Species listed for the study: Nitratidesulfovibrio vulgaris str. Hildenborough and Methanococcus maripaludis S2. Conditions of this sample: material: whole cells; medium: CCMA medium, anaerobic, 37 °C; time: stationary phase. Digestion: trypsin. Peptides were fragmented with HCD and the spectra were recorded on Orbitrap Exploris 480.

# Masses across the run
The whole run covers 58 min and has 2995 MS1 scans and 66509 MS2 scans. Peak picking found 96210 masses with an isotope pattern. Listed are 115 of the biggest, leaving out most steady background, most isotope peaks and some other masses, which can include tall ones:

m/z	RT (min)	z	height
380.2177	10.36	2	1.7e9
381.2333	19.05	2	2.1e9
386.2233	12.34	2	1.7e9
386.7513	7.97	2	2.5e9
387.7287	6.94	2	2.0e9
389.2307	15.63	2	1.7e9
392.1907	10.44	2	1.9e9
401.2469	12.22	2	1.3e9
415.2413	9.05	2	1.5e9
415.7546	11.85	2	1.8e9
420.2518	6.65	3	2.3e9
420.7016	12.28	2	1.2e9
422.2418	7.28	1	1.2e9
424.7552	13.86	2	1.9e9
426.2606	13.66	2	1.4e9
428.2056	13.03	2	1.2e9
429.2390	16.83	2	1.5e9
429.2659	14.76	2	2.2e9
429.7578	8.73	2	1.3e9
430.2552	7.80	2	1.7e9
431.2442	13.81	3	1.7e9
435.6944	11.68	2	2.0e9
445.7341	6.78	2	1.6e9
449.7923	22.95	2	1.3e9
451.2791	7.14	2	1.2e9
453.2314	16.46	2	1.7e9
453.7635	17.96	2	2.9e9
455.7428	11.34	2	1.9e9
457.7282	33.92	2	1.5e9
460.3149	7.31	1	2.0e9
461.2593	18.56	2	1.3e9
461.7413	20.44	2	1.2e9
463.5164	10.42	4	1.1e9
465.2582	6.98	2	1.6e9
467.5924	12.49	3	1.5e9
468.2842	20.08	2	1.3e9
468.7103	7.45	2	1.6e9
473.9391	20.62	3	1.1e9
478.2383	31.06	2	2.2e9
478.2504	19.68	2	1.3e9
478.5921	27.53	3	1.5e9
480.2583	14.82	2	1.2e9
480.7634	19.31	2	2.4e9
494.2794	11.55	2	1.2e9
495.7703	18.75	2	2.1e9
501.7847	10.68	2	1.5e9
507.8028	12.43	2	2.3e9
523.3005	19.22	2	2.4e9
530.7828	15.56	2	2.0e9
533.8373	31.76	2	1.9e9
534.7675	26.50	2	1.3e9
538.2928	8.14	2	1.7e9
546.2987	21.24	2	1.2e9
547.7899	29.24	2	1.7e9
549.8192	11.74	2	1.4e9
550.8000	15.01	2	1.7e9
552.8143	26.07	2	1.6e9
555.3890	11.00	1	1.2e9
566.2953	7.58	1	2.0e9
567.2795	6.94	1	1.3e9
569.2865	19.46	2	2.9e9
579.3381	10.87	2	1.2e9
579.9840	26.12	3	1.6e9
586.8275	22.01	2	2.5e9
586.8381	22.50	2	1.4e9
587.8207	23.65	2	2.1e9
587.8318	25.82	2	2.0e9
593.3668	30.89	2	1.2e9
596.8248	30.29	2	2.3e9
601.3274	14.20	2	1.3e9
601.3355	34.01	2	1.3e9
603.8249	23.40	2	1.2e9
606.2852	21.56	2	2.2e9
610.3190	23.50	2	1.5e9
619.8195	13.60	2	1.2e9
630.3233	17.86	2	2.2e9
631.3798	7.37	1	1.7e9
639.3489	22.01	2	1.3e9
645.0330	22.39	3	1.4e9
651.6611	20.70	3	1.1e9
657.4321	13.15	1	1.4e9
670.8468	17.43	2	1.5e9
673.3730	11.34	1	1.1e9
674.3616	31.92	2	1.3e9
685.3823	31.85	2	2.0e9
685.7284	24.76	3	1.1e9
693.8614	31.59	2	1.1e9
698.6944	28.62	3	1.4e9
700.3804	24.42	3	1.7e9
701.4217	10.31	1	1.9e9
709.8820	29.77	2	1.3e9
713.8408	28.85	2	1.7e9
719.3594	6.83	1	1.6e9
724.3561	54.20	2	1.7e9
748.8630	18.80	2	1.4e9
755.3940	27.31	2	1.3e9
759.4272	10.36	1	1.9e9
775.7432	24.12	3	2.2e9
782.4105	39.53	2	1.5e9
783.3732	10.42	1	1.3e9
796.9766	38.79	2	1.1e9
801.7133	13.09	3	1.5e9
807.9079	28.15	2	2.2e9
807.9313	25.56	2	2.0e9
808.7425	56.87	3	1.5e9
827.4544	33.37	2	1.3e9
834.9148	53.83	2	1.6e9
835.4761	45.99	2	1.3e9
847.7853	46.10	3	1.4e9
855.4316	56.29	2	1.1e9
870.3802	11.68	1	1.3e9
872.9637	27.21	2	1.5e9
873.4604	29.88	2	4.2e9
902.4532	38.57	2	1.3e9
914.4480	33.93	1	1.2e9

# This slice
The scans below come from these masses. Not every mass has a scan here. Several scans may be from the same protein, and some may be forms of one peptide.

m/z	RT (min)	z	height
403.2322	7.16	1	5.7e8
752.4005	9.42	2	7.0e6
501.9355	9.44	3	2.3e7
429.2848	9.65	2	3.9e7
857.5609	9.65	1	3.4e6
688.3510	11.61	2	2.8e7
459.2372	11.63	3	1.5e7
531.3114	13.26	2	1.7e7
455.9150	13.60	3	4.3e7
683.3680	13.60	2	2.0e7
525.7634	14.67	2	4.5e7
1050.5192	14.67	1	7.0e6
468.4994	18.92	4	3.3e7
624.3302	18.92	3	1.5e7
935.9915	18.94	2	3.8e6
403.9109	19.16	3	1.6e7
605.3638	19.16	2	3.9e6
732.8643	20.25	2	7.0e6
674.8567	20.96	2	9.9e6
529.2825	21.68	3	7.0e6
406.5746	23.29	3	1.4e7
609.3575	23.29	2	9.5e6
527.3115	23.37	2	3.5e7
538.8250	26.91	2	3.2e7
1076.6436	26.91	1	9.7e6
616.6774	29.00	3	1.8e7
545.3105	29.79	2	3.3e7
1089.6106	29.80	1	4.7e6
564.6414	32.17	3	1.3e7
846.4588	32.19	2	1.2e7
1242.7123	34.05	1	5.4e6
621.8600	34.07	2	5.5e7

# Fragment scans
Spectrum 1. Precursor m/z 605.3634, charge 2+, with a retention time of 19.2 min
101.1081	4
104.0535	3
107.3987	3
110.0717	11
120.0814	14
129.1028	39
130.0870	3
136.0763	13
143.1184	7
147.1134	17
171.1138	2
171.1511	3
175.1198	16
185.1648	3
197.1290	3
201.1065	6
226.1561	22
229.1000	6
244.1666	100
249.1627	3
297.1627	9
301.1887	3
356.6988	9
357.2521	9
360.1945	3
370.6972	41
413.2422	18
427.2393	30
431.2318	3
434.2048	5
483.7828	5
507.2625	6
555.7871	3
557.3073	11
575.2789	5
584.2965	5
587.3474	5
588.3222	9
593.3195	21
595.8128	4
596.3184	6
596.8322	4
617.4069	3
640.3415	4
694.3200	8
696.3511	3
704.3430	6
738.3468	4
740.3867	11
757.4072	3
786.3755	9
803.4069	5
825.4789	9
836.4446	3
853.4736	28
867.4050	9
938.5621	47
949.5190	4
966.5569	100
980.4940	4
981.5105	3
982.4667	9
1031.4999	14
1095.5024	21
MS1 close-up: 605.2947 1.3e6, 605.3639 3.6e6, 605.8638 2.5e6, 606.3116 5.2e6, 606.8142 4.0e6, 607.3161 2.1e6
Peak annotations: 147.1134 y1 +K, 244.1666 y2 +P, 357.2521 y3 +L, 617.4069 y5 +FL, 593.3195 b5, 297.1627 b5++, 740.3867 b6 +F, 370.6972 b6++, 853.4736 b7 +L, 427.2393 b7++, 966.5569 b8 +L, 483.7828 b8++, 129.1028 y1-H2O, 130.0870 y1-NH3, 226.1561 y2-H2O, 836.4446 b7-NH3, 825.4789 a7, 938.5621 a8, 101.1081 K immonium, 110.0717 H immonium, 120.0814 F immonium
Sequence: RIAHDFLLPK, firm, 99%
From: Lon protease (lon, Q72CE6, Nitratidesulfovibrio vulgaris)

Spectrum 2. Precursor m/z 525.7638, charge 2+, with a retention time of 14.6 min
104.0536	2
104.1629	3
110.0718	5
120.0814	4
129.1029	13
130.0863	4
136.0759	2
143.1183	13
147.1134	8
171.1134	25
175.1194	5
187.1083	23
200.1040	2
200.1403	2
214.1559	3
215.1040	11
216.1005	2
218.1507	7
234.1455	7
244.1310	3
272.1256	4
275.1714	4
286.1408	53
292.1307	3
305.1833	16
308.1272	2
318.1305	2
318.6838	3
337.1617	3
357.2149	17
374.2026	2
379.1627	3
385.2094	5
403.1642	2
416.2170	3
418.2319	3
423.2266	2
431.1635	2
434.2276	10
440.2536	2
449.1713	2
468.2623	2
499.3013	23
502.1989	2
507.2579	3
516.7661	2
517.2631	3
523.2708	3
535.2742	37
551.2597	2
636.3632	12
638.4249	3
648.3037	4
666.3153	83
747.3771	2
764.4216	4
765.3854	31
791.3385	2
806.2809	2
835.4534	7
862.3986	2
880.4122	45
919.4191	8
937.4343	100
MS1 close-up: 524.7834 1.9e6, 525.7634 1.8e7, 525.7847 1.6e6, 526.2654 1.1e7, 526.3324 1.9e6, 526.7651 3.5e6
Peak annotations: 147.1134 y1 +K, 218.1507 y2 +A, 305.1833 y3 +S, 434.2276 y4 +E, 535.2742 y5 +T, 666.3153 y6 +M, 765.3854 y7 +V, 880.4122 y8 +D, 937.4343 y9 +G, 171.1134 b2 +LG, 286.1408 b3 +D, 385.2094 b4 +V, 129.1029 y1-H2O, 130.0863 y1-NH3, 200.1403 y2-H2O, 416.2170 y4-H2O, 517.2631 y5-H2O, 648.3037 y6-H2O, 747.3771 y7-H2O, 862.3986 y8-H2O, 919.4191 y9-H2O, 143.1183 a2, 357.2149 a4, 187.1083 int(DV-CO), 215.1040 int(DV), 272.1256 int(GDV), 318.1305 int(TES), 403.1642 int(GDVM), 449.1713 int(MTES), 104.0536 M immonium
Sequence: LGDVMTESAK, firm, 99%
From: Lon protease (lon, Q72CE6, Nitratidesulfovibrio vulgaris)

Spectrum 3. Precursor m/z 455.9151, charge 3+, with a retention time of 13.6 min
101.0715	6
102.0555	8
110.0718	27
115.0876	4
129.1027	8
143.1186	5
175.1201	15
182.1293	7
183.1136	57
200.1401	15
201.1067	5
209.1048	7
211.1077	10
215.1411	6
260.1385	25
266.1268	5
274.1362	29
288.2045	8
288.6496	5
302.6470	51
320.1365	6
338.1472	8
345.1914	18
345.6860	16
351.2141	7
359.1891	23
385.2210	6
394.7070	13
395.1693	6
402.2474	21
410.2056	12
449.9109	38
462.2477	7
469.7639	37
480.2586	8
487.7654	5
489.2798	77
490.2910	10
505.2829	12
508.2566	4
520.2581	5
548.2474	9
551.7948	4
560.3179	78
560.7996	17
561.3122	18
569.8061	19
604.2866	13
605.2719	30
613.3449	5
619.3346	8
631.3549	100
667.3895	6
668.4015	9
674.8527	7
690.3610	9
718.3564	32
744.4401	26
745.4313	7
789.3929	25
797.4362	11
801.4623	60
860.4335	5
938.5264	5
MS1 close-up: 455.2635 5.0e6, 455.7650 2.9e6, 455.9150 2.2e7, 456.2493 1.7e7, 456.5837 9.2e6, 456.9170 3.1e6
Peak annotations: 175.1201 y1 +R, 288.2045 y2 +L, 402.2474 y3 +N, 489.2798 y4 +S, 560.3179 y5 +A, 631.3549 y6 +A, 744.4401 y7 +L, 801.4623 y8 +G, 938.5264 y9 +H, 469.7639 y9++, 505.2829 y10++ +A, 569.8061 y11++ +E, 619.3346 y12++ +V, 385.2210 y3-NH3, 613.3449 y6-H2O, 560.7996 y11-H2O++, 211.1077 b2-NH3, 410.2056 b4-H2O, 548.2474 b5-NH3, 274.1362 b5-H2O++, 604.2866 b6-H2O, 605.2719 b6-NH3, 302.6470 b6-H2O++, 718.3564 b7-NH3, 359.1891 b7-H2O++, 789.3929 b8-NH3, 394.7070 b8-H2O++, 860.4335 b9-NH3, 101.0715 a1, 200.1401 a2, 449.9109 precursor-H2O+++, 209.1048 int(AH), 266.1268 int(AHG), 320.1365 int(EAH-H2O), 338.1472 int(EAH), 395.1693 int(EAHG), 102.0555 E immonium, 110.0718 H immonium
Sequence: QVEAHGLAASNLR, firm, 99%
From: Lon protease (lon, Q72CE6, Nitratidesulfovibrio vulgaris)

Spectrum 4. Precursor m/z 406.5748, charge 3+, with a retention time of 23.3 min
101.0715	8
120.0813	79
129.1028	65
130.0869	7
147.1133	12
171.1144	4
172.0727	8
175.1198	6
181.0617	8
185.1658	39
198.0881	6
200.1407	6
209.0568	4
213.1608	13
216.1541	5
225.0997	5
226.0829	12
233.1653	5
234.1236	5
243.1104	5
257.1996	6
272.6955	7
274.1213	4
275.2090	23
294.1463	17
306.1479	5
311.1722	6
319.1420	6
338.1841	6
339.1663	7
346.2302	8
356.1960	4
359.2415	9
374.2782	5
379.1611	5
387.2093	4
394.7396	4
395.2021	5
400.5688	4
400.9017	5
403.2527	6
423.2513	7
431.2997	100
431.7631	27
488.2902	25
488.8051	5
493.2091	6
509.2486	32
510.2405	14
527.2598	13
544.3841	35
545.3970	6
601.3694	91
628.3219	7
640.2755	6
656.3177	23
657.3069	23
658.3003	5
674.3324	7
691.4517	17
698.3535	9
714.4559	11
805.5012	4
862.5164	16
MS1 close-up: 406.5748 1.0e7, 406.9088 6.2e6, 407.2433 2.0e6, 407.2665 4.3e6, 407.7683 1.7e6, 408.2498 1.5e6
Peak annotations: 147.1133 y1 +K, 275.2090 y2 +K, 374.2782 y3 +V, 431.2997 y4 +G, 216.1541 y4++, 544.3841 y5 +L, 272.6955 y5++, 691.4517 y6 +F, 346.2302 y6++, 805.5012 y7 +N, 403.2527 y7++, 862.5164 y8 +G, 431.7631 y8++, 243.1104 b2 +QN, 356.1960 b3 +L, 527.2598 b5 +GN, 674.3324 b6 +F, 129.1028 y1-H2O, 130.0869 y1-NH3, 257.1996 y2-H2O, 394.7396 y7-NH3++, 423.2513 y8-NH3++, 225.0997 b2-H2O, 226.0829 b2-NH3, 338.1841 b3-H2O, 339.1663 b3-NH3, 395.2021 b4-H2O, 509.2486 b5-H2O, 656.3177 b6-H2O, 657.3069 b6-NH3, 101.0715 a1, 400.5688 precursor-H2O+++, 400.9017 precursor-NH3+++, 171.1144 int(LG), 172.0727 int(GN), 319.1420 int(GNF), 120.0813 F immonium
Sequence: QNLGNFLGVKK, firm, 99%
From: Lon protease (lon, Q72CE6, Nitratidesulfovibrio vulgaris)

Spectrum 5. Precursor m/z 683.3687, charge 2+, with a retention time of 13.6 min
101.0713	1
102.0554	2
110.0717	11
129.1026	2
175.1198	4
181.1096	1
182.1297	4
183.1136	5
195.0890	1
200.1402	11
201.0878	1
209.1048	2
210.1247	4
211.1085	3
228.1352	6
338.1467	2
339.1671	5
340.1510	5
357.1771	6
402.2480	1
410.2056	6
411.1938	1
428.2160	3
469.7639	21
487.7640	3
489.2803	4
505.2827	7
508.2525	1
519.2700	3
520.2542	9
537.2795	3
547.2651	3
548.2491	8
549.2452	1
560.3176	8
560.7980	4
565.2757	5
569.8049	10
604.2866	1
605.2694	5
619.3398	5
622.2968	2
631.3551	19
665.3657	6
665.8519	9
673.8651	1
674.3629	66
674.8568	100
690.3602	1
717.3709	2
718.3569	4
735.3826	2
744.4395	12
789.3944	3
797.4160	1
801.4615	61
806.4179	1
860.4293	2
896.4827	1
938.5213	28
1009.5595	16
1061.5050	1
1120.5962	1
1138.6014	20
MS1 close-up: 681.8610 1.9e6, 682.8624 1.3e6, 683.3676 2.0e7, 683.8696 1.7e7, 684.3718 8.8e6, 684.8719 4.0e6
The same neutral mass as scan 3, in a different charge state and at about the same time. Shared peaks include that scan's y6, y7, y8, y9, y9++, y10++, y11++ and y12++.
Peak annotations: 175.1198 y1 +R, 402.2480 y3 +NL, 489.2803 y4 +S, 560.3176 y5 +A, 631.3551 y6 +A, 744.4395 y7 +L, 801.4615 y8 +G, 938.5213 y9 +H, 469.7639 y9++, 1009.5595 y10 +A, 505.2827 y10++, 1138.6014 y11 +E, 569.8049 y11++, 619.3398 y12++ +V, 228.1352 b2 +QV, 357.1771 b3 +E, 428.2160 b4 +A, 565.2757 b5 +H, 622.2968 b6 +G, 735.3826 b7 +L, 806.4179 b8 +A, 1120.5962 y11-H2O, 560.7980 y11-H2O++, 210.1247 b2-H2O, 211.1085 b2-NH3, 339.1671 b3-H2O, 340.1510 b3-NH3, 410.2056 b4-H2O, 411.1938 b4-NH3, 547.2651 b5-H2O, 548.2491 b5-NH3, 604.2866 b6-H2O, 605.2694 b6-NH3, 717.3709 b7-H2O, 718.3569 b7-NH3, 789.3944 b8-NH3, 860.4293 b9-NH3, 1061.5050 b11-NH3, 101.0713 a1, 200.1402 a2, 537.2795 a5, 674.3629 precursor-H2O++, 674.8568 precursor-NH3++, 181.1096 int(AH-CO), 195.0890 int(HG), 201.0878 int(EA), 209.1048 int(AH), 338.1467 int(EAH), 102.0554 E immonium, 110.0717 H immonium
Sequence: QVEAHGLAASNLR, firm, 99%
From: Lon protease (lon, Q72CE6, Nitratidesulfovibrio vulgaris)

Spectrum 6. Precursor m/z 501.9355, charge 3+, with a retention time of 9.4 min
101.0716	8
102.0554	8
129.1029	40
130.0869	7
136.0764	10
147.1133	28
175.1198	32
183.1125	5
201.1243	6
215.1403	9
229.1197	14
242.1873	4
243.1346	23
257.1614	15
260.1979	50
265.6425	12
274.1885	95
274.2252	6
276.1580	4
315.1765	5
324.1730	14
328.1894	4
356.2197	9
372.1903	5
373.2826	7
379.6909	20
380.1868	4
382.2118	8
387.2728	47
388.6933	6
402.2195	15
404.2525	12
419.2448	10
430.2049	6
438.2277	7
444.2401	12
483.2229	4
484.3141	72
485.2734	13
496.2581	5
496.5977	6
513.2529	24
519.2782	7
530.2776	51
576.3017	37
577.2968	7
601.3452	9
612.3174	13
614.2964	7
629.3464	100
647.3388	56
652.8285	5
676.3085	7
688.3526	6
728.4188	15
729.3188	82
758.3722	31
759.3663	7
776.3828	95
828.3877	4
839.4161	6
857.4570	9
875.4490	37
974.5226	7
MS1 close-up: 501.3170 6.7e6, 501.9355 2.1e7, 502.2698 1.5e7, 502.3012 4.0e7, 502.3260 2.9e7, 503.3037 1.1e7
Peak annotations: 147.1133 y1 +K, 276.1580 y2 +E, 404.2525 y3 +K, 519.2782 y4 +D, 576.3017 y5 +G, 647.3388 y6 +A, 324.1730 y6++, 776.3828 y7 +E, 388.6933 y7++, 875.4490 y8 +V, 438.2277 y8++, 974.5226 y9 +V, 652.8285 y12++ +AMQ, 688.3526 y13++ +A, 402.2195 b4, 530.2776 b5 +Q, 265.6425 b5++, 629.3464 b6 +V, 315.1765 b6++, 728.4188 b7 +V, 857.4570 b8 +E, 129.1029 y1-H2O, 130.0869 y1-NH3, 758.3722 y7-H2O, 379.6909 y7-H2O++, 380.1868 y7-NH3++, 183.1125 b2-NH3, 513.2529 b5-NH3, 612.3174 b6-NH3, 496.2581 precursor-NH3+++, 201.1243 int(VE-CO), 229.1197 int(VE), 328.1894 int(VVE), 372.1903 int(AGDK), 101.0716 Q immonium, 102.0554 E immonium
Sequence: KAAMQVVEAGDKEK, firm, 99%
From: Lon protease (lon, Q72CE6, Nitratidesulfovibrio vulgaris)

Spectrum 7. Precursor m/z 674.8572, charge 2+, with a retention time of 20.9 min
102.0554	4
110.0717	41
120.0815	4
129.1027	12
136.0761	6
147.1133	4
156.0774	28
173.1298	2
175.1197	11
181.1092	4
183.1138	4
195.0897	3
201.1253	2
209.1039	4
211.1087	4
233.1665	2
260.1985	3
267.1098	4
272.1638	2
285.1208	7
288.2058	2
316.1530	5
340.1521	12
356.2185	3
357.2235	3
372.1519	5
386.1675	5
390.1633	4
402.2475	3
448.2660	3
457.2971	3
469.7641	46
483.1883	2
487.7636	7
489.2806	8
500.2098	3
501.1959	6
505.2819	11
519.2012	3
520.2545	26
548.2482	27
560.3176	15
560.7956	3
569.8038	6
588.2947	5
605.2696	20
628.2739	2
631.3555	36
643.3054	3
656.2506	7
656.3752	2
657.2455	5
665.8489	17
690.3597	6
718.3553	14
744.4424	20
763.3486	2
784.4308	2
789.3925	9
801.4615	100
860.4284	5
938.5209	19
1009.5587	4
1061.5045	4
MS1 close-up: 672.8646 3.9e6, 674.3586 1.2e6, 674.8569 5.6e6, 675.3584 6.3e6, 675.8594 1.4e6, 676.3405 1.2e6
Relative to scan 5, the neutral mass is about 17.02 Da lighter. Shared peaks include that scan's y6, y7, y8, y9, y9++, y10, y10++ and y11++. Moved by the same mass: that scan's b2 to 211.1087, b3 to 340.1521, b5 to 548.2482, b6 to 605.2696, b7 to 718.3553.
Peak annotations: 175.1197 y1 +R, 288.2058 y2 +L, 402.2475 y3 +N, 489.2806 y4 +S, 560.3176 y5 +A, 631.3555 y6 +A, 744.4424 y7 +L, 801.4615 y8 +G, 938.5209 y9 +H, 469.7641 y9++, 1009.5587 y10 +A, 505.2819 y10++, 569.8038 y11++ +E, 211.1087 b2 +(-17.03)-QV, 340.1521 b3 +E, 548.2482 b5 +AH, 605.2696 b6 +G, 718.3553 b7 +L, 789.3925 b8 +A, 860.4284 b9 +A, 1061.5045 b11 +SN, 784.4308 y8-NH3, 560.7956 y11-H2O++, 183.1138 a2, 520.2545 a5, 690.3597 a7, 665.8489 precursor-H2O++, 181.1092 int(AH-CO), 195.0897 int(HG), 209.1039 int(AH), 102.0554 E immonium, 110.0717 H immonium
Sequence: (-17.03)-QVEAHGLAASNLR, firm, 99%
From: Lon protease (lon, Q72CE6, Nitratidesulfovibrio vulgaris)

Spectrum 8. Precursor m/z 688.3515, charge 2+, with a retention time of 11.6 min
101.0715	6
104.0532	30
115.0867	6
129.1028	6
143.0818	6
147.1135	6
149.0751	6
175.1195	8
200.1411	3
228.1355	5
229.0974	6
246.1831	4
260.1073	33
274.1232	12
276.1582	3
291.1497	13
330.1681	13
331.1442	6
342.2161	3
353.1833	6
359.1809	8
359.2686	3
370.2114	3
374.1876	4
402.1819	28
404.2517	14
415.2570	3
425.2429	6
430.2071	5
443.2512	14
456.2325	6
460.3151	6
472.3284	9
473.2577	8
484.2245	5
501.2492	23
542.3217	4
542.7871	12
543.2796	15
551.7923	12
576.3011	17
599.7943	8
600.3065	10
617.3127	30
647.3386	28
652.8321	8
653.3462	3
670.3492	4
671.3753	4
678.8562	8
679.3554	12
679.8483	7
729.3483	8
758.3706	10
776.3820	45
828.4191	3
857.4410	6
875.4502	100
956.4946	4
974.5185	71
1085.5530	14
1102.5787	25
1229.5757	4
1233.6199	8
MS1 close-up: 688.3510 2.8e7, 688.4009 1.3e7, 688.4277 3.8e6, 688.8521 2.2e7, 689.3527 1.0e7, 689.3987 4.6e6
Compared with scan 6, this peptide measures about 128.10 Da lighter. Recurring here: scan 6's y2, y3, y5, y6, y7, y8, y9 and y12++. Moved by the same mass: that scan's b4 to 274.1232 (b3 here), b5 to 402.1819 (b4 here), b6 to 501.2492 (b5 here).
Peak annotations: 147.1135 y1 +K, 276.1582 y2 +E, 404.2517 y3 +K, 576.3011 y5 +GD, 647.3386 y6 +A, 776.3820 y7 +E, 875.4502 y8 +V, 974.5185 y9 +V, 1102.5787 y10 +Q, 551.7923 y10++, 1233.6199 y11 +M, 617.3127 y11++, 652.8321 y12++ +A, 143.0818 b2 +AA, 274.1232 b3 +M, 402.1819 b4 +Q, 501.2492 b5 +V, 129.1028 y1-H2O, 758.3706 y7-H2O, 857.4410 y8-H2O, 1085.5530 y10-NH3, 542.7871 y10-H2O++, 543.2796 y10-NH3++, 484.2245 b5-NH3, 115.0867 a2, 374.1876 a4, 473.2577 a5, 200.1411 int(QV-CO), 228.1355 int(QV), 260.1073 int(MQ), 331.1442 int(AMQ), 101.0715 Q immonium, 104.0532 M immonium
Sequence: AAMQVVEAGDKEK, firm, 99%
From: Lon protease (lon, Q72CE6, Nitratidesulfovibrio vulgaris)

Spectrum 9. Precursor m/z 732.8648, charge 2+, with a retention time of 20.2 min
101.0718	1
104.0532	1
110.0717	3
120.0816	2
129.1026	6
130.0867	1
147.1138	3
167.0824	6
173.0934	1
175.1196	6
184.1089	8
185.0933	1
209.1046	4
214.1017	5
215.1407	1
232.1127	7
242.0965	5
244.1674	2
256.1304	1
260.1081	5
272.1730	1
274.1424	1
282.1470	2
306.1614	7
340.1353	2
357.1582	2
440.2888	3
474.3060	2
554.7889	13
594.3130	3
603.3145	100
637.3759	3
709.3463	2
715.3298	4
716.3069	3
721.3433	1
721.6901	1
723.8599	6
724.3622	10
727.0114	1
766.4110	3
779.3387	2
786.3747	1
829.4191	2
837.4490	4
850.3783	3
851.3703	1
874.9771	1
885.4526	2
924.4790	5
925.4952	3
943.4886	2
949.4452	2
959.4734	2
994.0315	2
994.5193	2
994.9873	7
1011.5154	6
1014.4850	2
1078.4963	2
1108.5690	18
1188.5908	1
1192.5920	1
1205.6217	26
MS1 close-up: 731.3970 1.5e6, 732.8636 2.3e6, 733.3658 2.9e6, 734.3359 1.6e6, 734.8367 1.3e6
Peak annotations: 175.1196 y1 +R, 474.3060 y4 +TVV, 637.3759 y5 +Y, 766.4110 y6 +E, 837.4490 y7 +A, 924.4790 y8 +S, 1011.5154 y9 +S, 1108.5690 y10 +P, 554.7889 y10++, 1205.6217 y11 +P, 603.3145 y11++, 260.1081 b2 +QM, 357.1582 b3 +P, 1188.5908 y11-NH3, 594.3130 y11-H2O++, 242.0965 b2-H2O, 340.1353 b3-NH3, 101.0718 a1, 232.1127 a2, 723.8599 precursor-H2O++, 167.0824 int(PS-H2O), 185.0933 int(PS), 282.1470 int(PPS), 104.0532 M immonium, 724.3622 precursor-H2O++ M+1
Sequence: QMPPSSAEYTVVR, firm, 99%
From: Lon protease (lon, Q72CE6, Nitratidesulfovibrio vulgaris)

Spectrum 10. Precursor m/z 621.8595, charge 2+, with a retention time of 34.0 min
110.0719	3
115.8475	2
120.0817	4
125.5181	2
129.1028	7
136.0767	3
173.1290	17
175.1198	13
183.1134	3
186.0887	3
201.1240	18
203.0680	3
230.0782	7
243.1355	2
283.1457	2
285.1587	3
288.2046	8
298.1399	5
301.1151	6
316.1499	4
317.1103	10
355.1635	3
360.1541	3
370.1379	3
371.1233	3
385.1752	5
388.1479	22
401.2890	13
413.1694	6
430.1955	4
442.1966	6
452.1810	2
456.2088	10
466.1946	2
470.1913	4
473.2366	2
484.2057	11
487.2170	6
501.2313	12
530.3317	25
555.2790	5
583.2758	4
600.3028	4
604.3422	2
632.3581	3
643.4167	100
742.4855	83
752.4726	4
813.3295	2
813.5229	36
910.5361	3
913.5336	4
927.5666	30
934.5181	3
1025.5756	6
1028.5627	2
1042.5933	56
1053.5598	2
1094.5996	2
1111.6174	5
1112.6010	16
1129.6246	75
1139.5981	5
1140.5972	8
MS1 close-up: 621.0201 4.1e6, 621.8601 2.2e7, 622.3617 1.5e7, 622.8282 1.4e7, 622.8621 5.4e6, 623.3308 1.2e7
Peak annotations: 175.1198 y1 +R, 288.2046 y2 +I, 401.2890 y3 +I, 530.3317 y4 +E, 643.4167 y5 +L, 742.4855 y6 +V, 813.5229 y7 +A, 927.5666 y8 +N, 1042.5933 y9 +D, 1129.6246 y10 +S, 201.1240 b2 +IS, 316.1499 b3 +D, 430.1955 b4 +N, 501.2313 b5 +A, 600.3028 b6 +V, 910.5361 y8-NH3, 1025.5756 y9-NH3, 1111.6174 y10-H2O, 1112.6010 y10-NH3, 183.1134 b2-H2O, 298.1399 b3-H2O, 413.1694 b4-NH3, 484.2057 b5-NH3, 583.2758 b6-NH3, 173.1290 a2, 473.2366 a5, 186.0887 int(NA), 203.0680 int(SD), 230.0782 int(DN), 243.1355 int(LE), 285.1587 int(NAV), 301.1151 int(DNA), 317.1103 int(SDN), 388.1479 int(SDNA)
Sequence: ISDNAVLEIIR, firm, 99%
From: Lon protease (lon, Q72CE6, Nitratidesulfovibrio vulgaris)

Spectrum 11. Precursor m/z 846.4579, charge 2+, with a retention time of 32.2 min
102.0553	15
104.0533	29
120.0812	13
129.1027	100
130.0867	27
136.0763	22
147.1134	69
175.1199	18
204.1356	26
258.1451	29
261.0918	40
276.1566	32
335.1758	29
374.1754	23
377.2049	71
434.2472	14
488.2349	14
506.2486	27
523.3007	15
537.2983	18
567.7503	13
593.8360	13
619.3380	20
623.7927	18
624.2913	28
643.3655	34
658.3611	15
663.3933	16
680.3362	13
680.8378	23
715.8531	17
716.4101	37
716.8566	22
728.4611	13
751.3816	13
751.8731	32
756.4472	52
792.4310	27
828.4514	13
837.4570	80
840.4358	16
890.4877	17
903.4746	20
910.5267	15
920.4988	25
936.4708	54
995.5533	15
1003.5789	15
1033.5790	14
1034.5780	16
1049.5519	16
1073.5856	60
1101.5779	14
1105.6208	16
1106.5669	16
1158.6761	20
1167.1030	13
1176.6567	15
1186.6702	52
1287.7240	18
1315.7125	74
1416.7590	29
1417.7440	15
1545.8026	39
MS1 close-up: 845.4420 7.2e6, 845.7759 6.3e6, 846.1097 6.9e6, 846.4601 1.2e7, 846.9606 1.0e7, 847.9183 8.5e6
Peak annotations: 147.1134 y1 +K, 276.1566 y2 +E, 377.2049 y3 +T, 506.2486 y4 +E, 619.3380 y5 +L, 936.4708 y8 +PGY, 1049.5519 y9 +L, 716.4101 y12++ +IIR, 261.0918 b2 +ME, 374.1754 b3 +I, 643.3655 b5 +IR, 756.4472 b6 +L, 910.5267 b8 +PG, 1073.5856 b9 +Y, 537.2983 b9++, 1186.6702 b10 +L, 593.8360 b10++, 1315.7125 b11 +E, 658.3611 b11++, 1416.7590 b12 +T, 1545.8026 b13 +E, 129.1027 y1-H2O, 130.0867 y1-NH3, 258.1451 y2-H2O, 488.2349 y4-H2O, 1158.6761 a10, 1287.7240 a11, 837.4570 precursor-H2O++, 102.0553 E immonium, 104.0533 M immonium, 136.0763 Y immonium
Sequence: MEIIRLPGYLETEK, firm, 99%
From: Lon protease (lon, Q72CE6, Nitratidesulfovibrio vulgaris)
Probably co-isolated: MDDGKAERTELLAALQETKVMGK (3+), giving 204.1356 y2, 335.1758 y3, 434.2472 y4, 663.3933 y6, 792.4310 y7, 1033.5790 y9

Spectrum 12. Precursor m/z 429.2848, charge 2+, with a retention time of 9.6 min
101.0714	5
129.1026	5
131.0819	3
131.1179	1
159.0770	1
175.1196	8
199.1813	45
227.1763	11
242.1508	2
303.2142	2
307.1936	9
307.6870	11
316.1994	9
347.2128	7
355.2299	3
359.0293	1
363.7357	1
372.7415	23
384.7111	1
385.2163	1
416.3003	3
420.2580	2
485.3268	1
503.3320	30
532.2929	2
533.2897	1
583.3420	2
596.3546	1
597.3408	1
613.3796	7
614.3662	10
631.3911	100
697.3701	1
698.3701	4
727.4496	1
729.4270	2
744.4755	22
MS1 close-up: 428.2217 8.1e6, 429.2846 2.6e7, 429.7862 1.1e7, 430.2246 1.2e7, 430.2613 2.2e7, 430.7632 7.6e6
Peak annotations: 175.1196 y1 +R, 303.2142 y2 +K, 416.3003 y3 +L, 503.3320 y4 +S, 631.3911 y5 +Q, 316.1994 y5++, 744.4755 y6 +I, 372.7415 y6++, 227.1763 b2 +II, 613.3796 y5-H2O, 614.3662 y5-NH3, 307.1936 y5-H2O++, 307.6870 y5-NH3++, 727.4496 y6-NH3, 363.7357 y6-H2O++, 199.1813 a2, 242.1508 int(IQ), 101.0714 Q immonium
Sequence: IIQSLKR, firm, 99%
From: Lon protease (lon, Q72CE6, Nitratidesulfovibrio vulgaris)

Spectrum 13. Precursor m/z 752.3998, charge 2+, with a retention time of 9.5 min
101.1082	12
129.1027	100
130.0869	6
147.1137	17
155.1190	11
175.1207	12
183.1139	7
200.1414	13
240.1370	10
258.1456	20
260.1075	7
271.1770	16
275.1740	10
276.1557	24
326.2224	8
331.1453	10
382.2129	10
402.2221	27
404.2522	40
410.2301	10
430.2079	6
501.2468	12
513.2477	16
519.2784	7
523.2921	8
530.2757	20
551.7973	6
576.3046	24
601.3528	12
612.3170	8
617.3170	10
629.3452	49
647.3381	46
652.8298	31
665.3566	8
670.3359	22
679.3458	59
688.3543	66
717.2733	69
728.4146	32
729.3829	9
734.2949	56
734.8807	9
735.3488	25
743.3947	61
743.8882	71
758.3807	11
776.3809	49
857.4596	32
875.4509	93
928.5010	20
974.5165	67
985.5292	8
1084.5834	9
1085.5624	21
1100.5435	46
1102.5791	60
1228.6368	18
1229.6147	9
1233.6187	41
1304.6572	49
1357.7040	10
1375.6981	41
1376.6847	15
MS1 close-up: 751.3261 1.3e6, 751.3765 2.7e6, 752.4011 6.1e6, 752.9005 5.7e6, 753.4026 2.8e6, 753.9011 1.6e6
The same neutral mass as scan 6, in a different charge state and at about the same time. The peaks in common include that scan's y4, y5, y6, y7, y8, y9, y12++ and y13++.
Peak annotations: 147.1137 y1 +K, 276.1557 y2 +E, 404.2522 y3 +K, 519.2784 y4 +D, 576.3046 y5 +G, 647.3381 y6 +A, 776.3809 y7 +E, 875.4509 y8 +V, 974.5165 y9 +V, 1102.5791 y10 +Q, 551.7973 y10++, 1233.6187 y11 +M, 617.3170 y11++, 1304.6572 y12 +A, 652.8298 y12++, 1375.6981 y13 +A, 688.3543 y13++, 200.1414 b2 +KA, 271.1770 b3 +A, 402.2221 b4 +M, 530.2757 b5 +Q, 629.3452 b6 +V, 728.4146 b7 +V, 857.4596 b8 +E, 928.5010 b9 +A, 985.5292 b10 +G, 1100.5435 b11 +D, 1228.6368 b12 +K, 1357.7040 b13 +E, 679.3458 b13++, 129.1027 y1-H2O, 130.0869 y1-NH3, 258.1456 y2-H2O, 758.3807 y7-H2O, 1084.5834 y10-H2O, 1085.5624 y10-NH3, 183.1139 b2-NH3, 513.2477 b5-NH3, 612.3170 b6-NH3, 670.3359 b13-H2O++, 101.1082 a1, 601.3528 a6, 743.3947 precursor-H2O++, 743.8882 precursor-NH3++, 260.1075 int(MQ), 331.1453 int(AMQ)
Sequence: KAAMQVVEAGDKEK, firm, 99%
From: Lon protease (lon, Q72CE6, Nitratidesulfovibrio vulgaris)

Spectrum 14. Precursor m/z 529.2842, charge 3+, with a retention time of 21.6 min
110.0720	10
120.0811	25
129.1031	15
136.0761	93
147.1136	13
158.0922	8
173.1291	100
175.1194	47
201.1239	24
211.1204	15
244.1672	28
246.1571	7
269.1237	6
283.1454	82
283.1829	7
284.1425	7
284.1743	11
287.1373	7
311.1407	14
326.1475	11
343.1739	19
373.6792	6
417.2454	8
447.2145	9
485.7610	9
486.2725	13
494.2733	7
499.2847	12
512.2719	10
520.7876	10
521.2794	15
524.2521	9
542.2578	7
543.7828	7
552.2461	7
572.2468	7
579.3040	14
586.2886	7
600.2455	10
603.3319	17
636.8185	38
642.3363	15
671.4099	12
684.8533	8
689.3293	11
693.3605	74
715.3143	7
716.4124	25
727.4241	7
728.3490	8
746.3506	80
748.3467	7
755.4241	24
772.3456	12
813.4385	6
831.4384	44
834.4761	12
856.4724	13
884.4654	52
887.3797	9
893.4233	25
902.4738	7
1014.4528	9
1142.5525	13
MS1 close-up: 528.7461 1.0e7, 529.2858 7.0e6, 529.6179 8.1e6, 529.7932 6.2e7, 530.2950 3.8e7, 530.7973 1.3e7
Peak annotations: 147.1136 y1 +K, 244.1672 y2 +P, 671.4099 y6, 834.4761 y7 +Y, 486.2725 y8++ +H, 543.7828 y9++ +D, 579.3040 y10++ +A, 636.8185 y11++ +D, 693.3605 y12++ +L, 201.1239 b2 +SI, 129.1031 y1-H2O, 684.8533 y12-NH3++, 173.1291 a2, 110.0720 H immonium, 136.0761 Y immonium
Sequence: SILDADHYGLEKPK, firm, 99%
From: Lon protease (lon, Q72CE6, Nitratidesulfovibrio vulgaris)
Probably co-isolated: ARDLWLER (2+), giving 175.1194 y1, 343.1739 b3, 417.2454 y3, 603.3319 y4, 642.3363 b5, 716.4124 y5, 755.4241 b6, 831.4384 y6, 884.4654 b7

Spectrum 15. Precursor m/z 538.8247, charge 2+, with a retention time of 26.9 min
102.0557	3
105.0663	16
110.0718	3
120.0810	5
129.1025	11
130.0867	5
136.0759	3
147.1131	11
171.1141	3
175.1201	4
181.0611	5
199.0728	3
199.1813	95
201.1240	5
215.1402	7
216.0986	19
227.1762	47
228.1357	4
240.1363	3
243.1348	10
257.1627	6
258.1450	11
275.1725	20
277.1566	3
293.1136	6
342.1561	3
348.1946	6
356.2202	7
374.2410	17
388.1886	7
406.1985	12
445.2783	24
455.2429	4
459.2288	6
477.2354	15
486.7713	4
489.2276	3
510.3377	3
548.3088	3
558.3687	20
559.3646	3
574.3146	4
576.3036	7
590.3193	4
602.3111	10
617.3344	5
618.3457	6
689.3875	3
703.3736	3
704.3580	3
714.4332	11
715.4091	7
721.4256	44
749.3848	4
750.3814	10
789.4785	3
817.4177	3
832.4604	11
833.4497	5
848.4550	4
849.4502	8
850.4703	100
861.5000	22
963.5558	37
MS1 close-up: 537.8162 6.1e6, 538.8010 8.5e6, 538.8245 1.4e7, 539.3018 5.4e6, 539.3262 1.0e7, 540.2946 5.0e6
Peak annotations: 147.1131 y1 +K, 275.1725 y2 +Q, 374.2410 y3 +V, 445.2783 y4 +A, 558.3687 y5 +L, 721.4256 y6 +Y, 850.4703 y7 +E, 963.5558 y8 +L, 227.1762 b2 +IL, 356.2202 b3 +E, 129.1025 y1-H2O, 130.0867 y1-NH3, 257.1627 y2-H2O, 258.1450 y2-NH3, 832.4604 y7-H2O, 833.4497 y7-NH3, 199.1813 a2, 171.1141 int(AV), 215.1402 int(LE-CO), 228.1357 int(VQ), 243.1348 int(LE), 277.1566 int(YL), 293.1136 int(EY), 348.1946 int(YLA), 388.1886 int(LEY-H2O), 406.1985 int(LEY), 477.2354 int(EYLA), 102.0557 E immonium, 136.0759 Y immonium
Sequence: ILEYLAVQK, firm, 99%
From: Lon protease (lon, Q72CE6, Nitratidesulfovibrio vulgaris)

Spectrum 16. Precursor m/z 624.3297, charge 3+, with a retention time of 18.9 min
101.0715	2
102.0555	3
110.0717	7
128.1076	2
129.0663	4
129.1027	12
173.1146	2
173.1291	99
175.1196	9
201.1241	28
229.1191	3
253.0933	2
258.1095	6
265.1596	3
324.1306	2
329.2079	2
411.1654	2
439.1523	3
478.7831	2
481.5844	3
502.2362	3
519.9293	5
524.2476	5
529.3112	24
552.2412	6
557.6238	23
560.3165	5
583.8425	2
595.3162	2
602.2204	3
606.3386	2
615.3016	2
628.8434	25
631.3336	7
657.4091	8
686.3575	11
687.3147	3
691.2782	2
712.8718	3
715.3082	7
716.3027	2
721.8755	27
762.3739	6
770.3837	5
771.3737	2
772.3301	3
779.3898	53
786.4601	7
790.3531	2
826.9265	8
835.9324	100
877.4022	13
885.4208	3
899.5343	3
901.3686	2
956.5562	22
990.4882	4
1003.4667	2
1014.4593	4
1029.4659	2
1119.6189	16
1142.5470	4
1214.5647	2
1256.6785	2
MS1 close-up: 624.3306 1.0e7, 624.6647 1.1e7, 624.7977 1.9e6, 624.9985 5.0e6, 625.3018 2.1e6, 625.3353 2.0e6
Against scan 14, this peptide measures about 285.14 Da heavier. Recurring here: that scan's b2. Moved by the same mass, divided by the ion's charge: that scan's y2 to 529.3112 (y4 here), y6 to 956.5562 (y8 here), y7 to 1119.6189 (y9 here), y8++ to 628.8434 (y10++ here), y9++ to 686.3575 (y11++ here).
Peak annotations: 175.1196 y1 +R, 529.3112 y4 +PKE, 265.1596 y4++, 657.4091 y5 +K, 329.2079 y5++, 899.5343 y7 +LE, 956.5562 y8 +G, 478.7831 y8++, 1119.6189 y9 +Y, 560.3165 y9++, 1256.6785 y10 +H, 628.8434 y10++, 686.3575 y11++ +D, 721.8755 y12++ +A, 779.3898 y13++ +D, 519.9293 y13+++, 835.9324 y14++ +L, 557.6238 y14+++, 595.3162 y15+++ +I, 201.1241 b2 +SI, 615.3016 b6, 1214.5647 b11, 712.8718 y12-H2O++, 770.3837 y13-H2O++, 826.9265 y14-H2O++, 173.1291 a2, 229.1191 int(LD), 253.0933 int(DH), 324.1306 int(ADH), 102.0555 E immonium, 110.0717 H immonium
Sequence: SILDADHYGLEKPKER, firm, 99%
From: Lon protease (lon, Q72CE6, Nitratidesulfovibrio vulgaris)

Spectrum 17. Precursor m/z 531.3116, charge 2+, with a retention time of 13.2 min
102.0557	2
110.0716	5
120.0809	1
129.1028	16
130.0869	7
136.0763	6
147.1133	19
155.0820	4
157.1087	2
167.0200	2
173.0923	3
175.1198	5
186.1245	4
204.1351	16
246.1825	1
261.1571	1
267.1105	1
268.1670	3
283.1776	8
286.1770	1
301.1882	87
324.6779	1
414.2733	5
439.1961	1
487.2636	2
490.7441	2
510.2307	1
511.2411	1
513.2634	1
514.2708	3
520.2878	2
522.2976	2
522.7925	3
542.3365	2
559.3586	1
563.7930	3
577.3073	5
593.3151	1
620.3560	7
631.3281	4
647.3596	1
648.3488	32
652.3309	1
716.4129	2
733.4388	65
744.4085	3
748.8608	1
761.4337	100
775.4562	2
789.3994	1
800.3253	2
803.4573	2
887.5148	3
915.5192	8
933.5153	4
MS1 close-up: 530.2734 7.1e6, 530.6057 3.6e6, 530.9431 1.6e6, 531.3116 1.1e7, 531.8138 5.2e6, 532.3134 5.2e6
Peak annotations: 147.1133 y1 +K, 204.1351 y2 +G, 301.1882 y3 +P, 414.2733 y4 +L, 542.3365 y6 +GA, 520.2878 b4, 577.3073 b5 +G, 648.3488 b6 +A, 324.6779 b6++, 761.4337 b7 +L, 129.1028 y1-H2O, 130.0869 y1-NH3, 186.1245 y2-H2O, 283.1776 y3-H2O, 631.3281 b6-NH3, 744.4085 b7-NH3, 620.3560 a6, 733.4388 a7, 522.7925 precursor-NH3++, 155.0820 int(PG), 268.1670 int(LPG), 136.0763 Y immonium
Sequence: RTYVGALPGK, firm, 99%
From: Lon protease (lon, Q72CE6, Nitratidesulfovibrio vulgaris)

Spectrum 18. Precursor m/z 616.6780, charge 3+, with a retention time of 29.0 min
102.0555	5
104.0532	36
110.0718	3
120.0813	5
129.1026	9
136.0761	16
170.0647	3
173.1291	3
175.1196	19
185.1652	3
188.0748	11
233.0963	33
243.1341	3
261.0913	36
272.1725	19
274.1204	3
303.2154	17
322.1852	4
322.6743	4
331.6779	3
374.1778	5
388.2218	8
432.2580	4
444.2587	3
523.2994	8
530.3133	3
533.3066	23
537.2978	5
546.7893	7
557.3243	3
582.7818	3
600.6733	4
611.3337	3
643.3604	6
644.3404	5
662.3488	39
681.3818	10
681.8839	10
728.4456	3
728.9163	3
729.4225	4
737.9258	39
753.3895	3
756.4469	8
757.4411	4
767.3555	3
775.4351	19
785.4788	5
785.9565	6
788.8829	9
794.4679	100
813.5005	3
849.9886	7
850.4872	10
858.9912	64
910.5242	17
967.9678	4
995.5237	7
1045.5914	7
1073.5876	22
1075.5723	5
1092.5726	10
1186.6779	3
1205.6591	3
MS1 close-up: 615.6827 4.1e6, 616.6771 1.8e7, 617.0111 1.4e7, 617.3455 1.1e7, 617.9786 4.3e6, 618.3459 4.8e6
Compared with scan 11, this peptide measures about 156.11 Da heavier. The peaks in common include scan 11's b2, b3, b5, b6, b8, b9, b9++ and b10. Shifted by that mass: that scan's y1 to 303.2154 (y2 here), y2 to 432.2580 (y3 here), y3 to 533.3066 (y4 here), y4 to 662.3488 (y5 here), y5 to 775.4351 (y6 here).
Peak annotations: 175.1196 y1 +R, 303.2154 y2 +K, 432.2580 y3 +E, 533.3066 y4 +T, 662.3488 y5 +E, 331.6779 y5++, 775.4351 y6 +L, 388.2218 y6++, 995.5237 y8 +GY, 1092.5726 y9 +P, 546.7893 y9++, 1205.6591 y10 +L, 681.3818 y11++ +R, 737.9258 y12++ +I, 794.4679 y13++ +I, 858.9912 y14++ +E, 261.0913 b2 +ME, 374.1778 b3 +I, 643.3604 b5 +IR, 322.1852 b5++, 756.4469 b6 +L, 910.5242 b8 +PG, 1073.5876 b9 +Y, 537.2978 b9++, 1186.6779 b10 +L, 644.3404 y5-H2O, 322.6743 y5-H2O++, 728.9163 y12-H2O++, 785.9565 y13-NH3++, 849.9886 y14-H2O++, 233.0963 a2, 1045.5914 a9, 243.1341 int(EI), 102.0555 E immonium, 104.0532 M immonium, 136.0761 Y immonium, 681.8839 y11++ M+1, 729.4225 y12-H2O++ M+1, 850.4872 y14-H2O++ M+1
Sequence: MEIIRLPGYLETEKR, firm, 99%
From: Lon protease (lon, Q72CE6, Nitratidesulfovibrio vulgaris)

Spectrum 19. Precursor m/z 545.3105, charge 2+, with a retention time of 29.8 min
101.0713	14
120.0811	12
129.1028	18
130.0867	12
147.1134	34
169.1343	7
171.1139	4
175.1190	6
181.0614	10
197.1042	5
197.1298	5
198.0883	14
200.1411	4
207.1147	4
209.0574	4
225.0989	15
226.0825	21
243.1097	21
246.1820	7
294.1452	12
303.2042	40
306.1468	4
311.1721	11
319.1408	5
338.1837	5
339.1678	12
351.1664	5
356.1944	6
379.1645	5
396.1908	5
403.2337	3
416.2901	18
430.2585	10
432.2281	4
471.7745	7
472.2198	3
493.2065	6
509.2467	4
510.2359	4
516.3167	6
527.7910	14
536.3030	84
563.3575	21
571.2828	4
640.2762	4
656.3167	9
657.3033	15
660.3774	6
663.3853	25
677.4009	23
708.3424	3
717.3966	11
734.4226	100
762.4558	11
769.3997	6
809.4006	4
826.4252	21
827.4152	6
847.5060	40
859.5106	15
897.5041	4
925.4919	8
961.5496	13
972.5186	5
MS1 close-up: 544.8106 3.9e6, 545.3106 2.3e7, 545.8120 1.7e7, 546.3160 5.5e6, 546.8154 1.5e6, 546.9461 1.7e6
Compared with scan 4, the neutral mass is about 128.10 Da lighter. Recurring here: scan 4's b2, b3 and y1. Moved by the same mass: scan 4's y3 to 246.1820 (y2 here), y4 to 303.2042 (y3 here), y5 to 416.2901 (y4 here), y6 to 563.3575 (y5 here), y7 to 677.4009 (y6 here).
Peak annotations: 147.1134 y1 +K, 246.1820 y2 +V, 303.2042 y3 +G, 416.2901 y4 +L, 563.3575 y5 +F, 677.4009 y6 +N, 734.4226 y7 +G, 847.5060 y8 +L, 961.5496 y9 +N, 243.1097 b2 +QN, 356.1944 b3 +L, 129.1028 y1-H2O, 130.0867 y1-NH3, 660.3774 y6-NH3, 717.3966 y7-NH3, 225.0989 b2-H2O, 226.0825 b2-NH3, 338.1837 b3-H2O, 339.1678 b3-NH3, 396.1908 b4-NH3, 509.2467 b5-H2O, 510.2359 b5-NH3, 656.3167 b6-H2O, 657.3033 b6-NH3, 769.3997 b7-H2O, 826.4252 b8-H2O, 827.4152 b8-NH3, 925.4919 b9-H2O, 101.0713 a1, 536.3030 precursor-H2O++, 171.1139 int(LG), 319.1408 int(GNF), 432.2281 int(LGNF), 120.0811 F immonium
Sequence: QNLGNFLGVK, firm, 99%
From: Lon protease (lon, Q72CE6, Nitratidesulfovibrio vulgaris)

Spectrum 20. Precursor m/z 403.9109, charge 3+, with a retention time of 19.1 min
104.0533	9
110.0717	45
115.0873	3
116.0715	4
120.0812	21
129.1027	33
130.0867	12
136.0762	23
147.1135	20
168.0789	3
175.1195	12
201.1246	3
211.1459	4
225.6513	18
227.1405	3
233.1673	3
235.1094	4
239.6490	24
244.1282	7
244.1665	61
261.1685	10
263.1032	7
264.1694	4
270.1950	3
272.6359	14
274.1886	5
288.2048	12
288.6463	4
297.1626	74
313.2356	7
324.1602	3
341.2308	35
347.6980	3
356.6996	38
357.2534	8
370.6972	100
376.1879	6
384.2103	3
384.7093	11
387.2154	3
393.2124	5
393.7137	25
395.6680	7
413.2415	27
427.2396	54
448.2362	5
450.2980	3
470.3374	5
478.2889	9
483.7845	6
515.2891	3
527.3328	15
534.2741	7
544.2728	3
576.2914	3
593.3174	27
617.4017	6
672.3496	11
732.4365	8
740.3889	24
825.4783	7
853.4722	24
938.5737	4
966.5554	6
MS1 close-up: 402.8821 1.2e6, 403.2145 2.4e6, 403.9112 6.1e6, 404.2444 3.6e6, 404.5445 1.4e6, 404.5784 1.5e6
Same neutral mass as scan 1, at another charge and at about the same time. Recurring here: scan 1's b7, b7++, b8, b8++, y1, y2, y3 and y5.
Peak annotations: 147.1135 y1 +K, 244.1665 y2 +P, 357.2534 y3 +L, 470.3374 y4 +L, 617.4017 y5 +F, 732.4365 y6 +D, 270.1950 b2 +RI, 341.2308 b3 +A, 478.2889 b4 +H, 239.6490 b4++, 593.3174 b5 +D, 297.1626 b5++, 740.3889 b6 +F, 370.6972 b6++, 853.4722 b7 +L, 427.2396 b7++, 966.5554 b8 +L, 483.7845 b8++, 129.1027 y1-H2O, 130.0867 y1-NH3, 227.1405 y2-NH3, 576.2914 b5-NH3, 288.6463 b5-NH3++, 313.2356 a3, 450.2980 a4, 825.4783 a7, 211.1459 int(LP), 235.1094 int(DF-CO), 263.1032 int(DF), 376.1879 int(DFL), 110.0717 H immonium, 120.0812 F immonium
Sequence: RIAHDFLLPK, firm, 99%
From: Lon protease (lon, Q72CE6, Nitratidesulfovibrio vulgaris)

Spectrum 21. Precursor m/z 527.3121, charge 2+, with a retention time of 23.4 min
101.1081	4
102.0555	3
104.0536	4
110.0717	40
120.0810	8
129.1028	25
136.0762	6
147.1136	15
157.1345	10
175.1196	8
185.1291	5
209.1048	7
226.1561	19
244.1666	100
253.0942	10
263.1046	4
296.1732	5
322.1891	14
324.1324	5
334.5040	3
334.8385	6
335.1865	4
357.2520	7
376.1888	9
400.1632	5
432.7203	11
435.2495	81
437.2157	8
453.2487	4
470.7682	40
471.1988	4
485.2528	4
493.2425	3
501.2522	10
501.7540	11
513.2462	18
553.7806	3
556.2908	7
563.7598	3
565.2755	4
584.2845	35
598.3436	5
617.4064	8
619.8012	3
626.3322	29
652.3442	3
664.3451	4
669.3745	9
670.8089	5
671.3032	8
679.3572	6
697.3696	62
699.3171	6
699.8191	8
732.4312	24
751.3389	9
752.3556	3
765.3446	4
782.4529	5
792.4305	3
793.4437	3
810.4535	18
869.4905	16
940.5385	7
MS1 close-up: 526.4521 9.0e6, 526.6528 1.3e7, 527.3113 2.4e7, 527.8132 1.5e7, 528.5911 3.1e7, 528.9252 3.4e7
Against scan 20, the neutral mass is about 156.10 Da lighter. Recurring here: that scan's y1, y2, y3, y5 and y6. Moved by the same mass: scan 20's b3 to 185.1291 (b2 here), b4 to 322.1891 (b3 here), b5 to 437.2157 (b4 here), b6 to 584.2845 (b5 here), b7 to 697.3696 (b6 here).
Peak annotations: 147.1136 y1 +K, 244.1666 y2 +P, 357.2520 y3 +L, 617.4064 y5 +FL, 732.4312 y6 +D, 869.4905 y7 +H, 435.2495 y7++, 470.7682 y8++ +A, 185.1291 b2 +IA, 322.1891 b3 +H, 437.2157 b4 +D, 584.2845 b5 +F, 697.3696 b6 +L, 810.4535 b7 +L, 129.1028 y1-H2O, 226.1561 y2-H2O, 679.3572 b6-H2O, 157.1345 a2, 556.2908 a5, 669.3745 a6, 209.1048 int(AH), 253.0942 int(HD), 263.1046 int(DF), 324.1324 int(AHD), 376.1888 int(DFL), 400.1632 int(HDF), 471.1988 int(AHDF), 513.2462 int(HDFL), 101.1081 K immonium, 110.0717 H immonium, 120.0810 F immonium
Sequence: IAHDFLLPK, firm, 99%
From: Lon protease (lon, Q72CE6, Nitratidesulfovibrio vulgaris)

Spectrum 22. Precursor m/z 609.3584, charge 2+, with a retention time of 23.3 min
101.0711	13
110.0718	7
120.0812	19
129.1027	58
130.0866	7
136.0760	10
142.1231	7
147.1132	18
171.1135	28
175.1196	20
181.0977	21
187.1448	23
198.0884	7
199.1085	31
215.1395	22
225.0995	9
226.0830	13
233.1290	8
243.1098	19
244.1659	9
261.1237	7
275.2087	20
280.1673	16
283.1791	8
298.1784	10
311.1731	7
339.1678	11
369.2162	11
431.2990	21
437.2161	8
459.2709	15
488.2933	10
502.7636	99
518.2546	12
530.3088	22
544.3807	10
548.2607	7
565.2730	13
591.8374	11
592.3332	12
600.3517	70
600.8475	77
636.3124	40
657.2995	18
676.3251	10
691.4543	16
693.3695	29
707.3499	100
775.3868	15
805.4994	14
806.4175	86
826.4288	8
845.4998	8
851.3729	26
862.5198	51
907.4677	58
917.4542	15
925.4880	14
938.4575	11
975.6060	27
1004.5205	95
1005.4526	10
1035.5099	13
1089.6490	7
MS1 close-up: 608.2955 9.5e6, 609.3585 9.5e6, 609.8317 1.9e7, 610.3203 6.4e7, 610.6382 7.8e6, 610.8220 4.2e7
Same neutral mass as scan 4, at another charge and at about the same time. Recurring here: scan 4's b2, y1, y2, y4, y5, y6, y7 and y8.
Peak annotations: 147.1132 y1 +K, 275.2087 y2 +K, 431.2990 y4 +GV, 544.3807 y5 +L, 691.4543 y6 +F, 805.4994 y7 +N, 862.5198 y8 +G, 975.6060 y9 +L, 1089.6490 y10 +N, 243.1098 b2 +QN, 129.1027 y1-H2O, 130.0866 y1-NH3, 845.4998 y8-NH3, 225.0995 b2-H2O, 226.0830 b2-NH3, 339.1678 b3-NH3, 657.2995 b6-NH3, 826.4288 b8-H2O, 925.4880 b9-H2O, 101.0711 a1, 600.3517 precursor-H2O++, 600.8475 precursor-NH3++, 120.0812 F immonium
Sequence: QNLGNFLGVKK, firm, 99%
From: Lon protease (lon, Q72CE6, Nitratidesulfovibrio vulgaris)
Probably co-isolated: ALPYVQNMQR (2+), giving 175.1196 y1, 548.2607 y4, 676.3251 y5, 775.3868 y6, 917.4542 b8, 938.4575 y7, 1035.5099 y8

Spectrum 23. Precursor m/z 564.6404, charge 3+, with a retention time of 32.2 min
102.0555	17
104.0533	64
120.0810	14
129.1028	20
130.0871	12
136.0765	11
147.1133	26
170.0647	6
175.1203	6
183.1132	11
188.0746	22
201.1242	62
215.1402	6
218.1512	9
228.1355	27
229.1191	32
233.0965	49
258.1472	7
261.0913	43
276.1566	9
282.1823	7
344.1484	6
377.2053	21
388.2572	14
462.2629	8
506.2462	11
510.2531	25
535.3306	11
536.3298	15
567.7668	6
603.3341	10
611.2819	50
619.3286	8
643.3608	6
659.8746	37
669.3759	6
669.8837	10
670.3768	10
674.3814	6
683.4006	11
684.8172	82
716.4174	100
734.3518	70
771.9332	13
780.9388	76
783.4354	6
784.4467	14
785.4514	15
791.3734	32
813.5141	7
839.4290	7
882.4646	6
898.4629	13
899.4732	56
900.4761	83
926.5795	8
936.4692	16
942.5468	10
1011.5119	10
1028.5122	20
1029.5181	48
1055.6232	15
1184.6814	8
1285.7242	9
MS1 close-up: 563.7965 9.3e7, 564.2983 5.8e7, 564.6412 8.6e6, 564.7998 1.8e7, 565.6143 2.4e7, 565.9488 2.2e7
Same neutral mass as scan 11, at another charge and at about the same time. Shared peaks include scan 11's b5, y1, y2, y3, y4, y5, y8 and y12++.
Peak annotations: 147.1133 y1 +K, 276.1566 y2 +E, 377.2053 y3 +T, 506.2462 y4 +E, 619.3286 y5 +L, 839.4290 y7 +GY, 936.4692 y8 +P, 603.3341 y10++ +RL, 659.8746 y11++ +I, 716.4174 y12++ +I, 780.9388 y13++ +E, 261.0913 b2 +ME, 643.3608 b5 +IIR, 129.1028 y1-H2O, 130.0871 y1-NH3, 258.1472 y2-H2O, 771.9332 y13-H2O++, 233.0965 a2, 102.0555 E immonium, 104.0533 M immonium, 136.0765 Y immonium
Sequence: MEIIRLPGYLETEK, firm, 99%
From: Lon protease (lon, Q72CE6, Nitratidesulfovibrio vulgaris)

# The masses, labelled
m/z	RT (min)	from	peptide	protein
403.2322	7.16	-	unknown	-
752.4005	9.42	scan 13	KAAMQVVEAGDKEK	lon
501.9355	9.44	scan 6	KAAMQVVEAGDKEK	lon
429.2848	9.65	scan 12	IIQSLKR	lon
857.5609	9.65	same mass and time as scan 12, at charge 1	IIQSLKR	lon
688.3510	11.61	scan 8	AAMQVVEAGDKEK	lon
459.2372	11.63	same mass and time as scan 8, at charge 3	AAMQVVEAGDKEK	lon
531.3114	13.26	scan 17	RTYVGALPGK	lon
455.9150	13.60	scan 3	QVEAHGLAASNLR	lon
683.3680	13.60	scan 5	QVEAHGLAASNLR	lon
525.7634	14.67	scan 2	LGDVMTESAK	lon
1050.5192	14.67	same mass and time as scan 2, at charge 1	LGDVMTESAK	lon
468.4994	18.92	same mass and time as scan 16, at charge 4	SILDADHYGLEKPKER	lon
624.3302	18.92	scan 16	SILDADHYGLEKPKER	lon
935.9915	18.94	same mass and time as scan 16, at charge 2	SILDADHYGLEKPKER	lon
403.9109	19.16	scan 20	RIAHDFLLPK	lon
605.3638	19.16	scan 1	RIAHDFLLPK	lon
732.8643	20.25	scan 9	QMPPSSAEYTVVR	lon
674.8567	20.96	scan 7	(-17.03)-QVEAHGLAASNLR	lon
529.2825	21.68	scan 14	SILDADHYGLEKPK	lon
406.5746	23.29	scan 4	QNLGNFLGVKK	lon
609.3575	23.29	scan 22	QNLGNFLGVKK	lon
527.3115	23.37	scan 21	IAHDFLLPK	lon
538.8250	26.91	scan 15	ILEYLAVQK	lon
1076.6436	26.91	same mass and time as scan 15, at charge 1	ILEYLAVQK	lon
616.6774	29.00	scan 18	MEIIRLPGYLETEKR	lon
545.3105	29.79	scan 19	QNLGNFLGVK	lon
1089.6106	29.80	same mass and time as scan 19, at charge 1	QNLGNFLGVK	lon
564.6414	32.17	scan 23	MEIIRLPGYLETEK	lon
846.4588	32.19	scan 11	MEIIRLPGYLETEK	lon
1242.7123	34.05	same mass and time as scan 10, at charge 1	ISDNAVLEIIR	lon
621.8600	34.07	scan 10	ISDNAVLEIIR	lon

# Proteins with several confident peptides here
- Scans 1, 2, 3, 4, 5, 6, 7, 8, 9, 10, 11, 12, 13, 14, 15, 16, 17, 18, 19, 20, 21, 22 and 23: 17 peptides of Lon protease (lon, Q72CE6, Nitratidesulfovibrio vulgaris). These scans cover residues 292-304, 330-354, 408-424, 498-546, 567-580, 587-597 and 644-653 of its 821 residues.